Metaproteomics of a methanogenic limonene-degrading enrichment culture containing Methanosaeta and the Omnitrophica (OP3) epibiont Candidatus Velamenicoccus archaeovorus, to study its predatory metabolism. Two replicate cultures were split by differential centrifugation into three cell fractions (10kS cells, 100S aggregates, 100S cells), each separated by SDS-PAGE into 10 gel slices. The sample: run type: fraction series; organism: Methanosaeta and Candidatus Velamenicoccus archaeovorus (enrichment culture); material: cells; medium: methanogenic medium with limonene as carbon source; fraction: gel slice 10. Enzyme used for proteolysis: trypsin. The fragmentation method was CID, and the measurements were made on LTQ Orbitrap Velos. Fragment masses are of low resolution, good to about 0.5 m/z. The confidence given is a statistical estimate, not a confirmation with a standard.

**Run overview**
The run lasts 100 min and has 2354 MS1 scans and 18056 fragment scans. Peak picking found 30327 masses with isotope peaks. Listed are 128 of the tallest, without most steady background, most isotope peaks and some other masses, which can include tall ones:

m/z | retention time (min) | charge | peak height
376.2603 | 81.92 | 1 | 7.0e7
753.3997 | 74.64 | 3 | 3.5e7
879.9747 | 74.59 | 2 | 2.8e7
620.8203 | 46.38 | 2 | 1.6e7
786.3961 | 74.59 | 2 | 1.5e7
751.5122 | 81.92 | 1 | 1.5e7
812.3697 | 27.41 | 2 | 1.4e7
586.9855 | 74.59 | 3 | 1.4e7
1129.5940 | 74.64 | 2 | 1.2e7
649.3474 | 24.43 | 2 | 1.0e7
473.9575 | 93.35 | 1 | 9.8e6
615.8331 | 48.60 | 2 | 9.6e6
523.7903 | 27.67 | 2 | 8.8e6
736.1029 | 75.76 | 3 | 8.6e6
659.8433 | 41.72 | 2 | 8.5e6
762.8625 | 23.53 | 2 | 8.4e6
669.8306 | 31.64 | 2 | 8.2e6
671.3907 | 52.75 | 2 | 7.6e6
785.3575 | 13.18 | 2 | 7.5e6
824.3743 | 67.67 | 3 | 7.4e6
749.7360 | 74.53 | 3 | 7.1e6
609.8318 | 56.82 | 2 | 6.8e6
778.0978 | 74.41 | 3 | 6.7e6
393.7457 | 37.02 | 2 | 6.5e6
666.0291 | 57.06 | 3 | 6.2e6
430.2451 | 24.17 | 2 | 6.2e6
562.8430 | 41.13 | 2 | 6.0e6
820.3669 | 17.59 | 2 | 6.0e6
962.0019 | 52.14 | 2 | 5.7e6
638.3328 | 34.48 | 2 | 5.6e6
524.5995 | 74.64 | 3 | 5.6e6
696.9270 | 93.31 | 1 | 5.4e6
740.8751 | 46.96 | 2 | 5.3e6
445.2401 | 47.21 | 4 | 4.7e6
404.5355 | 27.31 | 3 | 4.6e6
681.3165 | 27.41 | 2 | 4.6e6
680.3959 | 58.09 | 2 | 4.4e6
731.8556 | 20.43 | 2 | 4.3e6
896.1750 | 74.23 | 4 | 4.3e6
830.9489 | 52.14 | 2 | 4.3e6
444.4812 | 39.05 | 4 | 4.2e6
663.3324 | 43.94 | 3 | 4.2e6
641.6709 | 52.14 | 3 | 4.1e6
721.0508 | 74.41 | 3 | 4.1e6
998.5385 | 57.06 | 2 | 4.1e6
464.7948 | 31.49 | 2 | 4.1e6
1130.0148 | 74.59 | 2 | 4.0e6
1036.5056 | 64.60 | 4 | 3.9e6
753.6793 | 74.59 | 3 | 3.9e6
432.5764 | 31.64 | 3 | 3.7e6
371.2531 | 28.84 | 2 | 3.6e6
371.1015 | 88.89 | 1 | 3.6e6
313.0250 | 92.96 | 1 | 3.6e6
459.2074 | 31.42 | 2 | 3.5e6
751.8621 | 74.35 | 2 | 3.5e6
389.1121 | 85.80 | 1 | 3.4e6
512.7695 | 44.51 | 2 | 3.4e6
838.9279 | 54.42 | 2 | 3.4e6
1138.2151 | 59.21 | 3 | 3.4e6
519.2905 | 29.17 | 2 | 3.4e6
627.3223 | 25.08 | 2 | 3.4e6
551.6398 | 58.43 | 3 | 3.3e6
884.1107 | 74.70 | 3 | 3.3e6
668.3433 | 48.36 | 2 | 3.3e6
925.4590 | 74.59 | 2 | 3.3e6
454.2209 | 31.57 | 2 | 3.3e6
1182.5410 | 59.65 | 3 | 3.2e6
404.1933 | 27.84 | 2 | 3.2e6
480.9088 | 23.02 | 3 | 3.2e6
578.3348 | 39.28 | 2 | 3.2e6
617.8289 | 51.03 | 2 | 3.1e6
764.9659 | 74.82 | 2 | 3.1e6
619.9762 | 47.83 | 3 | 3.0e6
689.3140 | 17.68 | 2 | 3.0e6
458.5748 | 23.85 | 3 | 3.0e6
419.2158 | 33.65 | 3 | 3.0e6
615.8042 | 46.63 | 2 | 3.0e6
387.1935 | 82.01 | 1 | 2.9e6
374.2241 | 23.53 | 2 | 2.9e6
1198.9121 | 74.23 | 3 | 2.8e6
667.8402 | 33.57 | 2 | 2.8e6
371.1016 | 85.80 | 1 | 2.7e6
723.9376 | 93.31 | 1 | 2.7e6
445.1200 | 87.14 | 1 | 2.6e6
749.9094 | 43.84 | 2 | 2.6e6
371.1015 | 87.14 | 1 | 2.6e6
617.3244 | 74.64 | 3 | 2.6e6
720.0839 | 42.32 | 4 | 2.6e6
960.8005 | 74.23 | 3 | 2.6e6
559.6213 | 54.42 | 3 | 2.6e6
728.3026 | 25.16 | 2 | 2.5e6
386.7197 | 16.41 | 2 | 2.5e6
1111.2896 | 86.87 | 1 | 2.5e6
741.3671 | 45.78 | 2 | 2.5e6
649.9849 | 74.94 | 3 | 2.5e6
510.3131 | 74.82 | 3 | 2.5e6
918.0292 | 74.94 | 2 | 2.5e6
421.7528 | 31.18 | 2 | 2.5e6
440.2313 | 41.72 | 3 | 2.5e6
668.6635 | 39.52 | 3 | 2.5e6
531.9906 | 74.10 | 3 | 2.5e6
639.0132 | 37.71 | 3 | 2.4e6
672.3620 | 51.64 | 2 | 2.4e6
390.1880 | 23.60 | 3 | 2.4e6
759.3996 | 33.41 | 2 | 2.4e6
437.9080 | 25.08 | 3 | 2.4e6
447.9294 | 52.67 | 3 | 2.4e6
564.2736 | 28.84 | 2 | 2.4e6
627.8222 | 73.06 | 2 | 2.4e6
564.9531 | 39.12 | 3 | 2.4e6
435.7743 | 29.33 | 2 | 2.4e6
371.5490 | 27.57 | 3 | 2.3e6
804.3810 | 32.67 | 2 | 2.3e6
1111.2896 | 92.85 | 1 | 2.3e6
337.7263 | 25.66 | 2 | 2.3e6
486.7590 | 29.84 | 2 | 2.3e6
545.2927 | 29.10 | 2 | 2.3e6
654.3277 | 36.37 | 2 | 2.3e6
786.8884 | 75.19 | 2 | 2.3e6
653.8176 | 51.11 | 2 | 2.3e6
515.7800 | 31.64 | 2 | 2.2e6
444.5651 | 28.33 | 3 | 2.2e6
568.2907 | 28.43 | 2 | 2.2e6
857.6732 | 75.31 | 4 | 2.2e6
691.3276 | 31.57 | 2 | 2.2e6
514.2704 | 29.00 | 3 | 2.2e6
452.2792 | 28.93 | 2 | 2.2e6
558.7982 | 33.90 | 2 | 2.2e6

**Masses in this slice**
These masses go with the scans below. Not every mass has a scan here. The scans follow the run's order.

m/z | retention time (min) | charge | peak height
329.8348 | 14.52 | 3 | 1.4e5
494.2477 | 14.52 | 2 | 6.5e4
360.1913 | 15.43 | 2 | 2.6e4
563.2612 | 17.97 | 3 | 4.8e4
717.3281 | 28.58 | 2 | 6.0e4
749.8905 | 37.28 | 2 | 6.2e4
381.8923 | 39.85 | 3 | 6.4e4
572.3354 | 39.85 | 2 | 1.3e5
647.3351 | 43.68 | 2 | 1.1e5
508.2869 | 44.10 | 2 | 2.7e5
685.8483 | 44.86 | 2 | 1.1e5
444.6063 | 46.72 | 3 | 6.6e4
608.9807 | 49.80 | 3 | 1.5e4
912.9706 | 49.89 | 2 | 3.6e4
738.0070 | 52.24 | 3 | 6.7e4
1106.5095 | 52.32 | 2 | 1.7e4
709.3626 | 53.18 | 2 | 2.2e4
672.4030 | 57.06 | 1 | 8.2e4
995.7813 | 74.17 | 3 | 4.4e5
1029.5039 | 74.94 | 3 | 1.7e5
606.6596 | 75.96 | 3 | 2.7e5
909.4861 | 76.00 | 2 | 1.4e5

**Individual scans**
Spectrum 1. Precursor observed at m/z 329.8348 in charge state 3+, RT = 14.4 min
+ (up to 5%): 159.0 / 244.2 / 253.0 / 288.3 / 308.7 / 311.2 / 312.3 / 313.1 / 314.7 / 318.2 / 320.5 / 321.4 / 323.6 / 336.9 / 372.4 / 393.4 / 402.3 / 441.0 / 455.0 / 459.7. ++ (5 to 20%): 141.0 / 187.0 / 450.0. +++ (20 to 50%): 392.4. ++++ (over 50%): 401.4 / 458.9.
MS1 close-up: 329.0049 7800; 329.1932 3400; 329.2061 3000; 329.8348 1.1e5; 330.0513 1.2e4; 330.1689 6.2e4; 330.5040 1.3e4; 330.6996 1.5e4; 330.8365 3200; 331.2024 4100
What each peak is:
m/z 244.2: y2
m/z 308.7: b5^2+
m/z 392.4: y6-H2O^2+
m/z 401.4: y6^2+
m/z 450.0: y7-H2O^2+
m/z 458.9: y7^2+
Best hit: ADENWKPK 0.99

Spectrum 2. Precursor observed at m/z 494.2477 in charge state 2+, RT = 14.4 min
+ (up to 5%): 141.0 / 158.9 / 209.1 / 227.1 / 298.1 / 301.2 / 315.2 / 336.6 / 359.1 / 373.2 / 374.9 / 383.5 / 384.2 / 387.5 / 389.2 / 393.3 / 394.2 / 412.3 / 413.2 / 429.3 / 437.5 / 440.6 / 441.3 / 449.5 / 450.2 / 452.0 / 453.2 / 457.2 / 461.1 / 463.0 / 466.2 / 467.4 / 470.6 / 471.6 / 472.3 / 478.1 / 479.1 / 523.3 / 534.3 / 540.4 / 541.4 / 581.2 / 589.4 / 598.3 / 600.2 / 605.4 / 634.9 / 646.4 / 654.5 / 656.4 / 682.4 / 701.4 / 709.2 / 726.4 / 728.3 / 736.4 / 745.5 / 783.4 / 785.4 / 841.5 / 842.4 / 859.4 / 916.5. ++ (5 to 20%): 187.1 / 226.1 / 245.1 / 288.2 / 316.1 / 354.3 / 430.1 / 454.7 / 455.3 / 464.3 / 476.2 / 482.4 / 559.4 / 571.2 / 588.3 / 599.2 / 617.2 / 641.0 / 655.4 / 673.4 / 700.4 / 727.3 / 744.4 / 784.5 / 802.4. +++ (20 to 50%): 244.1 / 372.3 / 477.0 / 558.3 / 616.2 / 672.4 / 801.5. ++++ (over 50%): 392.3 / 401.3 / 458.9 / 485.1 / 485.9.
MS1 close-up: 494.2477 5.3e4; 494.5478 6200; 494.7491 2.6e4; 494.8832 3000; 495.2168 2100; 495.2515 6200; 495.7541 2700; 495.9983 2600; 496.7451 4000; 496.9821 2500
The same neutral mass as scan 1, at another charge and at about the same time. The peaks in common include that scan's y2, y6^2+ and y7^2+.
What each peak is:
m/z 187.1: b2
m/z 226.1: y2-H2O
m/z 244.1: y2
m/z 288.2: a3
m/z 298.1: b3-H2O
m/z 316.1: b3
m/z 372.3: y3
m/z 373.2: y3 M+1
m/z 392.3: y6-H2O^2+
m/z 401.3: y6^2+
m/z 430.1: b4
m/z 458.9: y7^2+
m/z 485.1: precursor-H2O^2+
m/z 558.3: y4
m/z 559.4: y4 M+1
m/z 588.3: a5
m/z 598.3: b5-H2O
m/z 599.2: b5-NH3
m/z 600.2: b5-NH3 M+1
m/z 616.2: b5
m/z 617.2: b5 M+1
m/z 672.4: y5
m/z 673.4: y5 M+1
m/z 727.3: b6-NH3
m/z 728.3: b6-NH3 M+1
m/z 744.4: b6
m/z 745.5: b6 M+1
m/z 783.4: y6-H2O
m/z 784.5: y6-NH3
m/z 785.4: y6-NH3 M+1
m/z 801.5: y6
m/z 802.4: y6 M+1
m/z 841.5: b7
m/z 842.4: b7 M+1
Best hit: ADENWKPK 0.99

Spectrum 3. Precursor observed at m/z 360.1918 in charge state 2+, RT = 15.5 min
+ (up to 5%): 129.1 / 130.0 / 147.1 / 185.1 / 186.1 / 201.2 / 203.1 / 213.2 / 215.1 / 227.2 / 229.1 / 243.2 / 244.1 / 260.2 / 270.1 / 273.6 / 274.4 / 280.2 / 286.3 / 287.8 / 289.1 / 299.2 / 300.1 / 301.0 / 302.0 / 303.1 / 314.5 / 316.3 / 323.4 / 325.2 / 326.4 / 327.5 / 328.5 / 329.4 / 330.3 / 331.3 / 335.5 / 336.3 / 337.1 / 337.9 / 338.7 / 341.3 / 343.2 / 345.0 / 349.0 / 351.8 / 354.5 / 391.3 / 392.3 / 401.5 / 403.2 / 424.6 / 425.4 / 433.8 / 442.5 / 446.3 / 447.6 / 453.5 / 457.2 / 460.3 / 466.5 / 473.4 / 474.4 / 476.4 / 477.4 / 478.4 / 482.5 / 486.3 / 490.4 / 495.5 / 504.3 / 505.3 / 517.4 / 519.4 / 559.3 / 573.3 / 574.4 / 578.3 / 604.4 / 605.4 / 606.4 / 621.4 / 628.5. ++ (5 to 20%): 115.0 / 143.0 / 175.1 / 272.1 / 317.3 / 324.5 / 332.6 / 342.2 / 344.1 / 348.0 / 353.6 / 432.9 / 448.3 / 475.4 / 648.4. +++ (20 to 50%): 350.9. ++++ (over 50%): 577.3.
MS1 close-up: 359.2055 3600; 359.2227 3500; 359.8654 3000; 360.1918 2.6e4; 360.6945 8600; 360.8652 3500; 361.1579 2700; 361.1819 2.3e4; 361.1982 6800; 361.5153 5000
What each peak is:
m/z 115.0: a2
m/z 143.0: b2
m/z 147.1: y1
m/z 243.2: y2-NH3
m/z 272.1: b3
m/z 317.3: y3
m/z 403.2: b4
m/z 448.3: y4
m/z 559.3: y5-H2O
m/z 573.3: b6
m/z 574.4: b6 M+1
m/z 577.3: y5
m/z 578.3: y5 M+1
m/z 648.4: y6
Best hit: AAEMGLK 0.95

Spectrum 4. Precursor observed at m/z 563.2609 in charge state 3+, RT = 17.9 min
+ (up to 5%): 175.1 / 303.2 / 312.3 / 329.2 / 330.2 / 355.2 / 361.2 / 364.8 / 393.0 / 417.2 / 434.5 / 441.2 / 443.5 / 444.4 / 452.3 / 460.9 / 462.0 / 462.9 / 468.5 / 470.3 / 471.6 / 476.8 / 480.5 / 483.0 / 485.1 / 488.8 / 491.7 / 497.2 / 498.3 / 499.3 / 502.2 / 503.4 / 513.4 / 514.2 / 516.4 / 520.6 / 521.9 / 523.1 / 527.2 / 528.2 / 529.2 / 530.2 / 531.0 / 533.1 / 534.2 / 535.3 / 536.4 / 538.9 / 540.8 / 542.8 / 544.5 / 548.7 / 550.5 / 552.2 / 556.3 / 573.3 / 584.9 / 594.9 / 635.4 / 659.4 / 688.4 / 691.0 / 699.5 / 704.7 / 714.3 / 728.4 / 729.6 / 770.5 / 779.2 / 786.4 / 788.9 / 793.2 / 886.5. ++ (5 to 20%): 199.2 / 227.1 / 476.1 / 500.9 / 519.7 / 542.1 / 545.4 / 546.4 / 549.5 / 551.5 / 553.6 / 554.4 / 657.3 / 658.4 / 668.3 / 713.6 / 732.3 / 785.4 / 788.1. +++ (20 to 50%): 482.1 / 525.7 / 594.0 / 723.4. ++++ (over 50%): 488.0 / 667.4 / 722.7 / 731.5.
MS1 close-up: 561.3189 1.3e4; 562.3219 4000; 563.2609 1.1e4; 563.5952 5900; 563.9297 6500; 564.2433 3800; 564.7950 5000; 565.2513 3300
What each peak is:
m/z 199.2: a2
m/z 227.1: b2
m/z 312.3: y2
m/z 355.2: b3
m/z 441.2: y3
m/z 488.0: y13^3+
m/z 500.9: y9^2+
m/z 502.2: b4
m/z 525.7: y14^3+
m/z 545.4: a5
m/z 594.0: y11^2+
m/z 657.3: y5
m/z 667.4: y12^2+
m/z 728.4: y6
m/z 729.6: y6 M+1
m/z 731.5: y13^2+
m/z 788.1: y14^2+
Best hit: ILQM(ox)ADNTGATDEHR 0.99

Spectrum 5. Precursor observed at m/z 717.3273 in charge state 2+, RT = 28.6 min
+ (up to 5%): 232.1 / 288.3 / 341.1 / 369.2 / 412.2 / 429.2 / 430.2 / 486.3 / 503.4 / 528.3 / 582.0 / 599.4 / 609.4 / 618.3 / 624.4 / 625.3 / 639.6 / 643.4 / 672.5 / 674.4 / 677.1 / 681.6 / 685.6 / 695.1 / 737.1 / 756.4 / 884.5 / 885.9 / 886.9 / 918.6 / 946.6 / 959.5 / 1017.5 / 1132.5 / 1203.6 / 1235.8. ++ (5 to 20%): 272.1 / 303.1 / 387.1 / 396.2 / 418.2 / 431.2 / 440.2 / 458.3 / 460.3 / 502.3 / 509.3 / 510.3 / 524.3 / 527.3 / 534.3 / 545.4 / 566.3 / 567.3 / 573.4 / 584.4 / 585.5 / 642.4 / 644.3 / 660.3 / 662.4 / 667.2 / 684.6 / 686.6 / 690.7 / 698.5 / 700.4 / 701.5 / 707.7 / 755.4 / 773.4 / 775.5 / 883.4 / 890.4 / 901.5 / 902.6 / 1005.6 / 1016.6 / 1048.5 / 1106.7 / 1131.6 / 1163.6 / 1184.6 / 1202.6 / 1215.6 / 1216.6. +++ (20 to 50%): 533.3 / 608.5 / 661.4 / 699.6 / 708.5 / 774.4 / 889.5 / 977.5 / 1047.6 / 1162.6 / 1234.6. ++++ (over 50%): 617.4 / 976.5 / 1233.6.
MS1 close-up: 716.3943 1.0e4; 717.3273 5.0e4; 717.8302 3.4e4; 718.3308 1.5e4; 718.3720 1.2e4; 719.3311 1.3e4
What each peak is:
m/z 232.1: y2
m/z 303.1: y3
m/z 369.2: b4-H2O
m/z 418.2: y4
m/z 430.2: a5
m/z 440.2: b5-H2O
m/z 458.3: b5
m/z 524.3: y10^2+
m/z 527.3: b6-H2O
m/z 533.3: y5
m/z 534.3: y5 M+1
m/z 545.4: b6
m/z 617.4: y12^2+
m/z 642.4: b7-H2O
m/z 644.3: y6-NH3
m/z 660.3: b7
m/z 661.4: y6
m/z 662.4: y6 M+1
m/z 708.5: precursor-H2O^2+
m/z 755.4: b8-H2O
m/z 773.4: b8
m/z 774.4: y7
m/z 775.5: y7 M+1
m/z 883.4: b9-H2O
m/z 889.5: y8
m/z 890.4: y8 M+1
m/z 901.5: b9
m/z 902.6: b9 M+1
m/z 959.5: y9-NH3
m/z 976.5: y9
m/z 977.5: y9 M+1
m/z 1016.6: b10
m/z 1017.5: b10 M+1
m/z 1047.6: y10
m/z 1048.5: y10 M+1
m/z 1131.6: b11
m/z 1132.5: b11 M+1
m/z 1162.6: y11
m/z 1163.6: y11 M+1
m/z 1184.6: b12-H2O
m/z 1202.6: b12
m/z 1203.6: b12 M+1
m/z 1215.6: y12-H2O
m/z 1216.6: y12-NH3
m/z 1233.6: y12
m/z 1234.6: y12 M+1
Best hit: TVADASDLQDDAGR 0.99

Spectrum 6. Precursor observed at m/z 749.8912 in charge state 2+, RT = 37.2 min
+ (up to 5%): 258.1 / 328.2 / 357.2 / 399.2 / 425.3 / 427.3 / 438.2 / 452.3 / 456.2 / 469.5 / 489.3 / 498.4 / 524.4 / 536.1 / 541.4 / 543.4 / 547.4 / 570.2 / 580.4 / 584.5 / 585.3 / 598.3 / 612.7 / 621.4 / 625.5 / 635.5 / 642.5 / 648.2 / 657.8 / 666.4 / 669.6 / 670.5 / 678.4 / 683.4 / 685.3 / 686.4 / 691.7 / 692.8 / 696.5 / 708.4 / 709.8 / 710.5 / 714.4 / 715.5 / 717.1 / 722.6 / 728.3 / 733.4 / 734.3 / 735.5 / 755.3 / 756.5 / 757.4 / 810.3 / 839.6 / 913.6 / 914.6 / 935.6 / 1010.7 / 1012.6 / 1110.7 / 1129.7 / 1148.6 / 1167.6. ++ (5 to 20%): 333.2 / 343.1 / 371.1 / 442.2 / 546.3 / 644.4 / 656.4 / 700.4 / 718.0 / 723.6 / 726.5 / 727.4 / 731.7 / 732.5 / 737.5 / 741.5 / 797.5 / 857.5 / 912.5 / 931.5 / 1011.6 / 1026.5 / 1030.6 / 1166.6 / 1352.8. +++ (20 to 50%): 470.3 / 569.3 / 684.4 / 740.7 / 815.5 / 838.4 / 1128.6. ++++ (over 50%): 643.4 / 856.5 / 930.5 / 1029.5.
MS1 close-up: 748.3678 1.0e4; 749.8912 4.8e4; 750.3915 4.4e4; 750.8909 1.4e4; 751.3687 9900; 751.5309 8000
What each peak is:
m/z 333.2: y3
m/z 371.1: b4
m/z 452.3: b5-H2O
m/z 470.3: b5
m/z 489.3: y5
m/z 541.4: a6
m/z 546.3: y6
m/z 547.4: y6 M+1
m/z 569.3: b6
m/z 570.2: b6 M+1
m/z 643.4: y7
m/z 644.4: y7 M+1
m/z 656.4: a7
m/z 666.4: b7-H2O
m/z 684.4: b7
m/z 685.3: b7 M+1
m/z 726.5: y8-H2O
m/z 737.5: b8-H2O
m/z 740.7: precursor-H2O^2+
m/z 755.3: b8
m/z 815.5: y9
m/z 838.4: b9-H2O
m/z 839.6: b9-H2O M+1
m/z 856.5: b9
m/z 857.5: b9 M+1
m/z 912.5: y10-H2O
m/z 913.6: y10-H2O M+1
m/z 930.5: y10
m/z 931.5: y10 M+1
m/z 935.6: b10-H2O
m/z 1011.6: y11-H2O
m/z 1029.5: y11
m/z 1030.6: y11 M+1
m/z 1110.7: y12-H2O
m/z 1128.6: y12
m/z 1129.7: y12 M+1
m/z 1148.6: b13-H2O
m/z 1166.6: b13
m/z 1167.6: b13 M+1
m/z 1352.8: b15
Best hit: AADIVVDATPGGVGEK 0.99

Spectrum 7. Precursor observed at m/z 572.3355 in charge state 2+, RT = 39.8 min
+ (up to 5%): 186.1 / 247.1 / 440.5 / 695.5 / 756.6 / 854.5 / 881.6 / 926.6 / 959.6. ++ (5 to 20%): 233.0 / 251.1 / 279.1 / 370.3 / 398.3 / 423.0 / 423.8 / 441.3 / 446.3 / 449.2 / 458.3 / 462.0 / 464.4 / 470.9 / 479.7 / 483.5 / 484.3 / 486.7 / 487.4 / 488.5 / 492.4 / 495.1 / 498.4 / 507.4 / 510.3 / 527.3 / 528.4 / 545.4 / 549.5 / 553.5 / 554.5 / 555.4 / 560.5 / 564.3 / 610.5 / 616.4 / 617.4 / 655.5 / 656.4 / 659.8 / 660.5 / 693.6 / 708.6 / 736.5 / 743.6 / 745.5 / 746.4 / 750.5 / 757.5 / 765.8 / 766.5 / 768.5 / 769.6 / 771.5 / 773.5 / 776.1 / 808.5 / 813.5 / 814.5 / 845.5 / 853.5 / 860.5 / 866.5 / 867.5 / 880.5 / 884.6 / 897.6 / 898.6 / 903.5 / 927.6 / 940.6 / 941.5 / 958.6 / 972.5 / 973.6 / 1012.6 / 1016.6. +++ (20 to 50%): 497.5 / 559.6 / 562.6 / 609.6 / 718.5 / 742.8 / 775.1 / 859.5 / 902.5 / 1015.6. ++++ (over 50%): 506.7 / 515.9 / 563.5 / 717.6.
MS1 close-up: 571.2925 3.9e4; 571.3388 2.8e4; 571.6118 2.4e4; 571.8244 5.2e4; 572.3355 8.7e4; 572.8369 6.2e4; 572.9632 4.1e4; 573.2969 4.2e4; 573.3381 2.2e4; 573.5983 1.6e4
What each peak is:
m/z 247.1: y2
m/z 370.3: a4
m/z 398.3: b4
m/z 510.3: b5-NH3
m/z 527.3: b5
m/z 528.4: b5 M+1
m/z 563.5: precursor-H2O^2+
m/z 617.4: y5
m/z 655.5: b6
m/z 746.4: y6
m/z 750.5: b7-H2O
m/z 768.5: b7
m/z 769.6: b7 M+1
m/z 845.5: y7
m/z 880.5: b8-NH3
m/z 881.6: b8-NH3 M+1
m/z 897.6: b8
m/z 898.6: b8 M+1
m/z 902.5: y8
m/z 903.5: y8 M+1
m/z 1012.6: b9
m/z 1015.6: y9
m/z 1016.6: y9 M+1
Best hit: KLGVEKLEDI 0.98

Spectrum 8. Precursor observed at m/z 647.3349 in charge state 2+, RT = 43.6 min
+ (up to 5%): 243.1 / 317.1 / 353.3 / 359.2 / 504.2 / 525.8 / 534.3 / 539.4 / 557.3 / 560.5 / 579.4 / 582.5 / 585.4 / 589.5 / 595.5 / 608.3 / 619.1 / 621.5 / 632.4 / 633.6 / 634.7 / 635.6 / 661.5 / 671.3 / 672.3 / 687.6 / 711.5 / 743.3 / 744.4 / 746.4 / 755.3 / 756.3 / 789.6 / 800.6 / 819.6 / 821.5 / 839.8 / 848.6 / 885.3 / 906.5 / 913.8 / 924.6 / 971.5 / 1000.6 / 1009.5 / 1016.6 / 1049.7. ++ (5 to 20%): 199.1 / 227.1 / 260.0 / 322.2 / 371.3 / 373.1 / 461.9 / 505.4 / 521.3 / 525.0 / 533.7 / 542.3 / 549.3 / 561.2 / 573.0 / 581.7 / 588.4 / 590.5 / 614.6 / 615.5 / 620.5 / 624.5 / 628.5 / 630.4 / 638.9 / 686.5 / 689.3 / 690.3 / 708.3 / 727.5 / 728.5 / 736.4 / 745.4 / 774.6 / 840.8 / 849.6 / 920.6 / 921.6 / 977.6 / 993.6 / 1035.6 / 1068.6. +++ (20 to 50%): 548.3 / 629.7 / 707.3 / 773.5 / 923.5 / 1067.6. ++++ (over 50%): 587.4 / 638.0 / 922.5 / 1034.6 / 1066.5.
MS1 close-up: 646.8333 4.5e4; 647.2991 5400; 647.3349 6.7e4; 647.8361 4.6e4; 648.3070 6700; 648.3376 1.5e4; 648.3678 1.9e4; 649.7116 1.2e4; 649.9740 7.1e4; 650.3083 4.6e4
What each peak is:
m/z 243.1: b2-NH3
m/z 317.1: b3
m/z 371.3: y3-H2O
m/z 504.2: b5-NH3
m/z 521.3: b5
m/z 581.7: y11^2+
m/z 587.4: y5
m/z 588.4: y5 M+1
m/z 608.3: b6
m/z 638.0: precursor-H2O^2+
m/z 686.5: y6
m/z 687.6: y6 M+1
m/z 689.3: b7-H2O
m/z 707.3: b7
m/z 708.3: b7 M+1
m/z 773.5: y7
m/z 774.6: y7 M+1
m/z 920.6: y8
m/z 921.6: y8 M+1
m/z 977.6: y9
m/z 1016.6: y10-H2O
m/z 1034.6: y10
m/z 1035.6: y10 M+1
Best hit: MQGGFSVPTTIR 0.99

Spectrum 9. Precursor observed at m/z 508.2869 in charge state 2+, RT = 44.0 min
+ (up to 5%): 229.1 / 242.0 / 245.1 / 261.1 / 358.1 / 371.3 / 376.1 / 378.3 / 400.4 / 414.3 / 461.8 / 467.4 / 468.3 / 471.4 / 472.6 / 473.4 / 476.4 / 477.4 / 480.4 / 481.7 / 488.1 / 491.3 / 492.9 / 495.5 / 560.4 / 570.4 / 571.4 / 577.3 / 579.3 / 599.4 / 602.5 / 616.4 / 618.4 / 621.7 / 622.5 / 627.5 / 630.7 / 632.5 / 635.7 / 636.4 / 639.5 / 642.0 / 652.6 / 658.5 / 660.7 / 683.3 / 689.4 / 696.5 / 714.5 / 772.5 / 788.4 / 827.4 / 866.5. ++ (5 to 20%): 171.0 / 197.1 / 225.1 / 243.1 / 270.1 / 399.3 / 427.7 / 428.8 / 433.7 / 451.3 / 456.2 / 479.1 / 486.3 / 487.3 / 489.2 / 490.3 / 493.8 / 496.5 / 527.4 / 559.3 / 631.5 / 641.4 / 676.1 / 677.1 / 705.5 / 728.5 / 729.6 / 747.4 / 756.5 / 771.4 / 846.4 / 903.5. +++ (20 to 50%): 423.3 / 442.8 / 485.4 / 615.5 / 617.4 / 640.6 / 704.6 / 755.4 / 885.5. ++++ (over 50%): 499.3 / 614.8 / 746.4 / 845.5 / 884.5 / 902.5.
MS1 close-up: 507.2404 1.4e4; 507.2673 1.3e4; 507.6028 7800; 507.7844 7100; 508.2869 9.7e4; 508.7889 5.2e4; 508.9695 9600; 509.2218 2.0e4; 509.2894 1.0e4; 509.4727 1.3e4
What each peak is:
m/z 171.0: b2
m/z 243.1: y2-H2O
m/z 261.1: y2
m/z 270.1: b3
m/z 358.1: y3-H2O
m/z 376.1: y3
m/z 399.3: b4
m/z 400.4: b4 M+1
m/z 423.3: y7^2+
m/z 442.8: b8^2+ or y8-H2O^2+
m/z 489.2: y4
m/z 499.3: precursor-H2O^2+
m/z 527.4: b5
m/z 599.4: y5-H2O
m/z 617.4: y5
m/z 618.4: y5 M+1
m/z 640.6: b6
m/z 641.4: b6 M+1
m/z 728.5: y6-H2O
m/z 746.4: y6
m/z 747.4: y6 M+1
m/z 755.4: b7
m/z 756.5: b7 M+1
m/z 827.4: y7-H2O
m/z 845.5: y7
m/z 846.4: y7 M+1
m/z 866.5: b8-H2O
m/z 884.5: b8
m/z 902.5: y8
m/z 903.5: y8 M+1
Best hit: IGVEKLDEI 0.99

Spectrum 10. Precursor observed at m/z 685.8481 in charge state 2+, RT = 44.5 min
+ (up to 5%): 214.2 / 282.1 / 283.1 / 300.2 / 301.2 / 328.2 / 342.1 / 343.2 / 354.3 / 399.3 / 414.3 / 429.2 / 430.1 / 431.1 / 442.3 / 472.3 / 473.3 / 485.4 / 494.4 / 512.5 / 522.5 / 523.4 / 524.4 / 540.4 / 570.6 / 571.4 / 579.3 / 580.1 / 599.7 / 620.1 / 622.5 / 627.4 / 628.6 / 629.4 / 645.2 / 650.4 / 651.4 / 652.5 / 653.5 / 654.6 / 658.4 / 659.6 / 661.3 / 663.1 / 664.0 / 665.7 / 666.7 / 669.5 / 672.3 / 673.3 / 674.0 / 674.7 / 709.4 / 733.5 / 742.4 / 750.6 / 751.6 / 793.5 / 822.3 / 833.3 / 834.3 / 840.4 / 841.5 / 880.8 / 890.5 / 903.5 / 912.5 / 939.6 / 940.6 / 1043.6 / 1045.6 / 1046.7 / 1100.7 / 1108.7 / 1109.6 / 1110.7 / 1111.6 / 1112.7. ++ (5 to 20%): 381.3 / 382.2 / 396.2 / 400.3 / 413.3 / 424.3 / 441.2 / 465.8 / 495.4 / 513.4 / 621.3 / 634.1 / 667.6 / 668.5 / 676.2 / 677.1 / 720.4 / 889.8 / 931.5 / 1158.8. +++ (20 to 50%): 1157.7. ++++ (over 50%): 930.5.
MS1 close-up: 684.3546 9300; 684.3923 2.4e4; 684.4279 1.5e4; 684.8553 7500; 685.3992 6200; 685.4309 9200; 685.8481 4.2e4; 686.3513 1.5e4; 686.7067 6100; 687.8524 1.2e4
What each peak is:
m/z 300.2: a4
m/z 328.2: b4
m/z 413.3: a5
m/z 424.3: b5-NH3
m/z 441.2: b5
m/z 442.3: b5 M+1
m/z 465.8: y8^2+
m/z 513.4: y9-H2O^2+
m/z 579.3: y11^2+
m/z 621.3: y5
m/z 622.5: y5 M+1
m/z 651.4: b7
m/z 720.4: y6
m/z 733.5: b8-NH3
m/z 750.6: b8
m/z 930.5: y8
m/z 931.5: y8 M+1
m/z 1043.6: y9
m/z 1100.7: y10
m/z 1109.6: b11
m/z 1110.7: b11 M+1
m/z 1157.7: y11
m/z 1158.8: y11 M+1
Best hit: NVGGLPIVDEDSR 0.99

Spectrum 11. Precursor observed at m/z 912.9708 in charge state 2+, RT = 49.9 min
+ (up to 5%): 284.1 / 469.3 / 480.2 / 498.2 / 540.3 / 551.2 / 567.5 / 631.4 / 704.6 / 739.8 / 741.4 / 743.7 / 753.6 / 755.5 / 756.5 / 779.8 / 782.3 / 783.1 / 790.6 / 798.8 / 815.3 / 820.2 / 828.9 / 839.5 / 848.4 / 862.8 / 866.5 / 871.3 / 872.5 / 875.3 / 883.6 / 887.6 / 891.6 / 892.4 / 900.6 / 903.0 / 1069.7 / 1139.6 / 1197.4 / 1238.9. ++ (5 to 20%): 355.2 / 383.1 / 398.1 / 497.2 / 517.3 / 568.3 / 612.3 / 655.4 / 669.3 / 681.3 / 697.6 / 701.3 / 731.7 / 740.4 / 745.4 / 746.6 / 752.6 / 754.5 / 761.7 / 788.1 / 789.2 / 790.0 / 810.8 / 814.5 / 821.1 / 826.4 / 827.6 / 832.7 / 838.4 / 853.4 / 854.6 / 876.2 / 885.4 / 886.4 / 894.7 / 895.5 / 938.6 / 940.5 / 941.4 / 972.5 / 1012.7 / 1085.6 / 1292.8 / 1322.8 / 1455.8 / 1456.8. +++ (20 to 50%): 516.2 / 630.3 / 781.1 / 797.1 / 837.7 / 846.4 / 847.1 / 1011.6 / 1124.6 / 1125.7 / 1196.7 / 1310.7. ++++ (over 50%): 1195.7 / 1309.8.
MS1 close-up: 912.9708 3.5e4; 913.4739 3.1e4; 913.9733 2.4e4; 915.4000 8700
What each peak is:
m/z 516.2: y5
m/z 517.3: y5 M+1
m/z 540.3: a6
m/z 568.3: b6
m/z 612.3: y6-H2O
m/z 630.3: y6
m/z 631.4: y6 M+1
m/z 701.3: y7
m/z 740.4: b8
m/z 741.4: b8 M+1
m/z 761.7: b16^2+
m/z 797.1: b17^2+
m/z 814.5: y8
m/z 815.3: y8 M+1
m/z 821.1: y17^2+
m/z 846.4: b18^2+
m/z 853.4: b9
m/z 885.4: y9
m/z 940.5: b10
m/z 941.4: b10 M+1
m/z 972.5: y10
m/z 1011.6: b11
m/z 1012.7: b11 M+1
m/z 1085.6: y11
m/z 1124.6: b12
m/z 1125.7: b12 M+1
m/z 1195.7: b13
m/z 1196.7: b13 M+1
m/z 1292.8: b14-NH3
m/z 1309.8: b14
m/z 1310.7: b14 M+1
m/z 1455.8: y15
m/z 1456.8: y15 M+1
Best hit: ALGKPTGDLSALANPDAVD 0.99

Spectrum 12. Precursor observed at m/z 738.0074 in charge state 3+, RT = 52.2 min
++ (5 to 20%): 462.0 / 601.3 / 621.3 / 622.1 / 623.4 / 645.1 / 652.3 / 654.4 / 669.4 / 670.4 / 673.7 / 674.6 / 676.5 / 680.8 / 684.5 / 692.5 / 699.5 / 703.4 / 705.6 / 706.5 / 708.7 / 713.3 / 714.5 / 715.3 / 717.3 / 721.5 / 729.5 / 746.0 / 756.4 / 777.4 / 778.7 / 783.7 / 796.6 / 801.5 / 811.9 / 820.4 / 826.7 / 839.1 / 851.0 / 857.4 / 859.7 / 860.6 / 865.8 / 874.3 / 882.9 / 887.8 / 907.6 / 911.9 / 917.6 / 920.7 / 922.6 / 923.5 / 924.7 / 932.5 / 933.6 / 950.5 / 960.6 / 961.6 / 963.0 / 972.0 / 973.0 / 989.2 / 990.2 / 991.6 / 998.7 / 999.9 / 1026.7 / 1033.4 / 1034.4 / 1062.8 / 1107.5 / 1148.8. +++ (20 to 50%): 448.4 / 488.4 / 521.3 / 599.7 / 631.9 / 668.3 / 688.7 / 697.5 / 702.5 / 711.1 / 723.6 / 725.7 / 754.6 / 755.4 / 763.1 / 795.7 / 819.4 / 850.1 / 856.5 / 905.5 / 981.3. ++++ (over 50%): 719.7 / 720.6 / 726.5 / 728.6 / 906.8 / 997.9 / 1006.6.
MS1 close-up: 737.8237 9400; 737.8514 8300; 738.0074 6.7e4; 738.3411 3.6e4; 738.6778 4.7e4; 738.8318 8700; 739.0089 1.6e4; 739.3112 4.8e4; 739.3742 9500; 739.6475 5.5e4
What each peak is:
m/z 448.4: y4
m/z 488.4: b5
m/z 631.9: y11^2+
m/z 654.4: b12^2+
m/z 676.5: y6
m/z 697.5: y12^2+
m/z 763.1: y13^2+
m/z 819.4: b8 or y14^2+
m/z 882.9: b16^2+
m/z 905.5: y8
m/z 933.6: b17^2+
m/z 950.5: b9
m/z 990.2: b18^2+
m/z 1006.6: y18^2+
m/z 1033.4: b19^2+
m/z 1034.4: y9
Best hit: TVTADSIMMNNEDNDITLSK 0.99

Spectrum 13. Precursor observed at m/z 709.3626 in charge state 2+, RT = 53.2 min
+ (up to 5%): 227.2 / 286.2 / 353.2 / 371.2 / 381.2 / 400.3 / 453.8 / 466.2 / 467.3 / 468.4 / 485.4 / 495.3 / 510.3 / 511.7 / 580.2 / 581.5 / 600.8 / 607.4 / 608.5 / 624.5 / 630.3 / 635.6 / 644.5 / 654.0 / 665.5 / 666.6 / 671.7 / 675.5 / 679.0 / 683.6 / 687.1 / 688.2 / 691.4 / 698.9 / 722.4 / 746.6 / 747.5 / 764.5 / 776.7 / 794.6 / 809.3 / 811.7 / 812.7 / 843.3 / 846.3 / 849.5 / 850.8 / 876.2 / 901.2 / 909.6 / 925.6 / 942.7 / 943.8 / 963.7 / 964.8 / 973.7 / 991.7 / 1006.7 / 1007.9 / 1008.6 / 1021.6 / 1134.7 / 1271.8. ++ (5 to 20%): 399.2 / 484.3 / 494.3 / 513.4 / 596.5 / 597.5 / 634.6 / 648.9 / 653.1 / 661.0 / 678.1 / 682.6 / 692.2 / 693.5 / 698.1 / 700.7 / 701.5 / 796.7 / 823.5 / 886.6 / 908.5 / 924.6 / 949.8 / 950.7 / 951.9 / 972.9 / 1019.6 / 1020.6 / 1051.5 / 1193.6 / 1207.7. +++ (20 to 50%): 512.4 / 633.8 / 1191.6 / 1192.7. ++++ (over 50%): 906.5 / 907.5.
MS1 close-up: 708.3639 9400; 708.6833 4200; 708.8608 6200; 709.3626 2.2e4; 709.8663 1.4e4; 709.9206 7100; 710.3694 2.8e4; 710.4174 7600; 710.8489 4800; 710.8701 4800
What each peak is:
m/z 227.2: b2
m/z 371.2: a4
m/z 381.2: b4-H2O
m/z 399.2: b4
m/z 400.3: b4 M+1
m/z 484.3: a5
m/z 494.3: y4 or b5-H2O
m/z 512.4: b5
m/z 513.4: b5 M+1
m/z 607.4: y5
m/z 653.1: y12^2+
m/z 700.7: precursor-H2O^2+
m/z 722.4: y6
m/z 906.5: y8
m/z 907.5: y8 M+1
m/z 924.6: b9
m/z 925.6: b9 M+1
m/z 1019.6: y9
m/z 1020.6: y9 M+1
m/z 1134.7: y10
m/z 1191.6: y11
m/z 1192.7: y11 M+1
Best hit: ILGDLPSDISMEK 0.99

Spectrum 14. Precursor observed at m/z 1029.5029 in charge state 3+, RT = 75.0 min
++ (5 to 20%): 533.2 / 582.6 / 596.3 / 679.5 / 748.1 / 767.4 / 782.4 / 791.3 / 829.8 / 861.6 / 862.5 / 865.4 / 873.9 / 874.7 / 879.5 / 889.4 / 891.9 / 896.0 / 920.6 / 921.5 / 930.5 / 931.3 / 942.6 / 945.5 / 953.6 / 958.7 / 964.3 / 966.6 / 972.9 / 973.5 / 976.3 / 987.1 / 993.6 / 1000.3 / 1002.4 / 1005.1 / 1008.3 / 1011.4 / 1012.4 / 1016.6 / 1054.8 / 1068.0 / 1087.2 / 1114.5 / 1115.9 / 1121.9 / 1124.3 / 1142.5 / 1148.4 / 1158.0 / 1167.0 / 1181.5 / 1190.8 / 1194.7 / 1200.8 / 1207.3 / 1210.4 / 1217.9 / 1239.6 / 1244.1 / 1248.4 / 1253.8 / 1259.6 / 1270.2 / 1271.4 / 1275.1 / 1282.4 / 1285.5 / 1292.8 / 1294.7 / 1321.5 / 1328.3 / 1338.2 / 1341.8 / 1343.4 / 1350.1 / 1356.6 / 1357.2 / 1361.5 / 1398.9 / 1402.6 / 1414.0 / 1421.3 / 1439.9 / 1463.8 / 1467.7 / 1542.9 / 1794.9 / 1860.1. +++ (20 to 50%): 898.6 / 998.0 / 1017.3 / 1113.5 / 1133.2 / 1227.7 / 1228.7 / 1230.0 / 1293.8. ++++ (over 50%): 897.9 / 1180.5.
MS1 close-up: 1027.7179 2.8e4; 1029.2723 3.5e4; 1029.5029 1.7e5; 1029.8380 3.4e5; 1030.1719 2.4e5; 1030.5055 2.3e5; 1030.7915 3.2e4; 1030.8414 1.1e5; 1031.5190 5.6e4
What each peak is:
m/z 829.8: y14^2+
m/z 873.9: b18^2+
m/z 898.6: b10-H2O
m/z 921.5: b19-H2O^2+
m/z 930.5: b19^2+
m/z 972.9: y17^2+
m/z 1016.6: y8
m/z 1113.5: y9
m/z 1114.5: y9 M+1
m/z 1142.5: b12
m/z 1200.8: y21^2+
m/z 1227.7: y10
m/z 1228.7: y10 M+1
m/z 1244.1: y22^2+
m/z 1293.8: y23^2+
m/z 1321.5: b25^2+
m/z 1356.6: b26^2+
m/z 1421.3: b27^2+
m/z 1542.9: b16
m/z 1860.1: b19
Best hit: AASISAVSDNLITGELGFINPDYYEAEAR 0.90

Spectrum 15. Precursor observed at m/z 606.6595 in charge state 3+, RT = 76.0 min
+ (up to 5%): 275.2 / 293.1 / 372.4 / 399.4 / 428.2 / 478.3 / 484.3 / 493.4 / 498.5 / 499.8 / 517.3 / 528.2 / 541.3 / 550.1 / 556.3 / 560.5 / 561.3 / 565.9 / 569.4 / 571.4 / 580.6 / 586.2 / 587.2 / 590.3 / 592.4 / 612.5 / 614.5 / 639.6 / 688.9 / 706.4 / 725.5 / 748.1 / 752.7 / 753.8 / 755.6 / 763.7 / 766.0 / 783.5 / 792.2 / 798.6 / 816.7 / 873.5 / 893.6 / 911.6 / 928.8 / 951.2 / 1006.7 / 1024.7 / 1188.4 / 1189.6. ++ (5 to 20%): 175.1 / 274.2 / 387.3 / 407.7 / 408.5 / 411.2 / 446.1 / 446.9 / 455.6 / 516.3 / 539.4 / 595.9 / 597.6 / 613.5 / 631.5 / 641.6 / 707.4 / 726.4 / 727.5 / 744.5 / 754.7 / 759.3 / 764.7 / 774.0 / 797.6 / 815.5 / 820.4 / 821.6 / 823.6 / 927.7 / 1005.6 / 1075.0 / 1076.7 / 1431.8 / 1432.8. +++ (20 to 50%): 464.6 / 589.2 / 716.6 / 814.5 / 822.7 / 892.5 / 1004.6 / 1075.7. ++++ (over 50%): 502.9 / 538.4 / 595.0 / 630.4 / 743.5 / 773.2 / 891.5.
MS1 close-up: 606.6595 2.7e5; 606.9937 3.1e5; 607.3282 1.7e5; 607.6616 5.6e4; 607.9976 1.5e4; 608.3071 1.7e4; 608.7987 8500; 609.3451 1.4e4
What each peak is:
m/z 175.1: y1
m/z 274.2: y2
m/z 293.1: b2
m/z 387.3: y3
m/z 407.7: y7^2+
m/z 446.1: b8^2+
m/z 464.6: y8^2+
m/z 502.9: b9^2+
m/z 516.3: y4
m/z 517.3: y4 M+1
m/z 538.4: b10^2+
m/z 592.4: b5
m/z 595.0: b11^2+
m/z 613.5: y5-NH3
m/z 614.5: y5-NH3 M+1
m/z 630.4: y5
m/z 631.5: y5 M+1
m/z 707.4: b6
m/z 716.6: b13^2+
m/z 725.5: y6-H2O
m/z 726.4: y6-NH3
m/z 727.5: y6-NH3 M+1
m/z 743.5: y6
m/z 744.5: y6 M+1
m/z 773.2: b14^2+
m/z 797.6: y7-NH3
m/z 798.6: y7-NH3 M+1
m/z 814.5: y7
m/z 815.5: y7 M+1
m/z 820.4: b7
m/z 822.7: b15^2+
m/z 873.5: b8-H2O
m/z 891.5: b8
m/z 892.5: b8 M+1
m/z 927.7: y8
m/z 928.8: y8 M+1
m/z 1004.6: b9
m/z 1005.6: b9 M+1
m/z 1075.7: b10
m/z 1076.7: b10 M+1
m/z 1431.8: b13
m/z 1432.8: b13 M+1
Best hit: YEDLADLAIALNEIVR 0.99

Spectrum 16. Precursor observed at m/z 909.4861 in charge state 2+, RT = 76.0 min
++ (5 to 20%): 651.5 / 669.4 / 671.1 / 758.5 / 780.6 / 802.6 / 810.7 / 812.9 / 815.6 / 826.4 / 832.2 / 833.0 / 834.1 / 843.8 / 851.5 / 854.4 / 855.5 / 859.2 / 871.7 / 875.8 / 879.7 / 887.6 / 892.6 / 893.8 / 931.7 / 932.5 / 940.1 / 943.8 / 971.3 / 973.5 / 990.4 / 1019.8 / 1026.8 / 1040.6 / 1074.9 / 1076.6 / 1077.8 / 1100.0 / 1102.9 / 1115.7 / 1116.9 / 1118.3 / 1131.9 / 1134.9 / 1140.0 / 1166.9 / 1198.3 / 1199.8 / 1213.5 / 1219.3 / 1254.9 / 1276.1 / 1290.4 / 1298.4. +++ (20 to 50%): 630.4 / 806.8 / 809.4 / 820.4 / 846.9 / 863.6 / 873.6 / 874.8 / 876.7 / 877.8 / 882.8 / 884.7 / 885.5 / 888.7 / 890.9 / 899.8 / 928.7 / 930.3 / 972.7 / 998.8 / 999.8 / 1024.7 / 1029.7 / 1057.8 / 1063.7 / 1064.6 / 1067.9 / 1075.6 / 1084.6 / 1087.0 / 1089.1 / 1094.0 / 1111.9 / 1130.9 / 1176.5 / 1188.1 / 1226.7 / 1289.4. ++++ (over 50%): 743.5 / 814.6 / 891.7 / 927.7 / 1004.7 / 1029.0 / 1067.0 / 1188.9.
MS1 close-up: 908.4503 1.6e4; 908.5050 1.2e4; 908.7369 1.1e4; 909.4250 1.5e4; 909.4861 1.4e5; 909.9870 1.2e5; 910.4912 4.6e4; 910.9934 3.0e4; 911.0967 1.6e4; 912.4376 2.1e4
The same neutral mass as scan 15, at another charge and at about the same time. Shared peaks include that scan's b7, b8, b9, b10, y5, y6, y7 and y8.
What each peak is:
m/z 630.4: y5
m/z 743.5: y6
m/z 814.6: y7
m/z 815.6: y7 M+1
m/z 820.4: b7
m/z 891.7: b8
m/z 892.6: b8 M+1
m/z 927.7: y8
m/z 928.7: y8 M+1
m/z 998.8: y9
m/z 999.8: y9 M+1
m/z 1004.7: b9
m/z 1075.6: b10
m/z 1076.6: b10 M+1
m/z 1111.9: y10
Best hit: YEDLADLAIALNEIVR 0.90

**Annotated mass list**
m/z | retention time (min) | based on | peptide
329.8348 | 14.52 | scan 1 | ADENWKPK
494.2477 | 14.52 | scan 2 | ADENWKPK
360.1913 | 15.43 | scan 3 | AAEMGLK
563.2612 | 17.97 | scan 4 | ILQM(ox)ADNTGATDEHR
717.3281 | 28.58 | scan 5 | TVADASDLQDDAGR
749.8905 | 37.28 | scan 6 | AADIVVDATPGGVGEK
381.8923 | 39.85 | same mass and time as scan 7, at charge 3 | KLGVEKLEDI
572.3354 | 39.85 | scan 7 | KLGVEKLEDI
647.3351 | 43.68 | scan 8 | MQGGFSVPTTIR
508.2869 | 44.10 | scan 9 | IGVEKLDEI
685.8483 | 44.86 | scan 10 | NVGGLPIVDEDSR
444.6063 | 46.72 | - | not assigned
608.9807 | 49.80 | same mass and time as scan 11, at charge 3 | ALGKPTGDLSALANPDAVD
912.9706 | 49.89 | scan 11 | ALGKPTGDLSALANPDAVD
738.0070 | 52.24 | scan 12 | TVTADSIMMNNEDNDITLSK
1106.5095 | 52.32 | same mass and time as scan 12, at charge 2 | TVTADSIMMNNEDNDITLSK
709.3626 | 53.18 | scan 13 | ILGDLPSDISMEK
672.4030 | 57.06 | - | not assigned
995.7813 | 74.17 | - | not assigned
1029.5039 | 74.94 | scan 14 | AASISAVSDNLITGELGFINPDYYEAEAR
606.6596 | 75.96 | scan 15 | YEDLADLAIALNEIVR
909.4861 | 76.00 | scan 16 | YEDLADLAIALNEIVR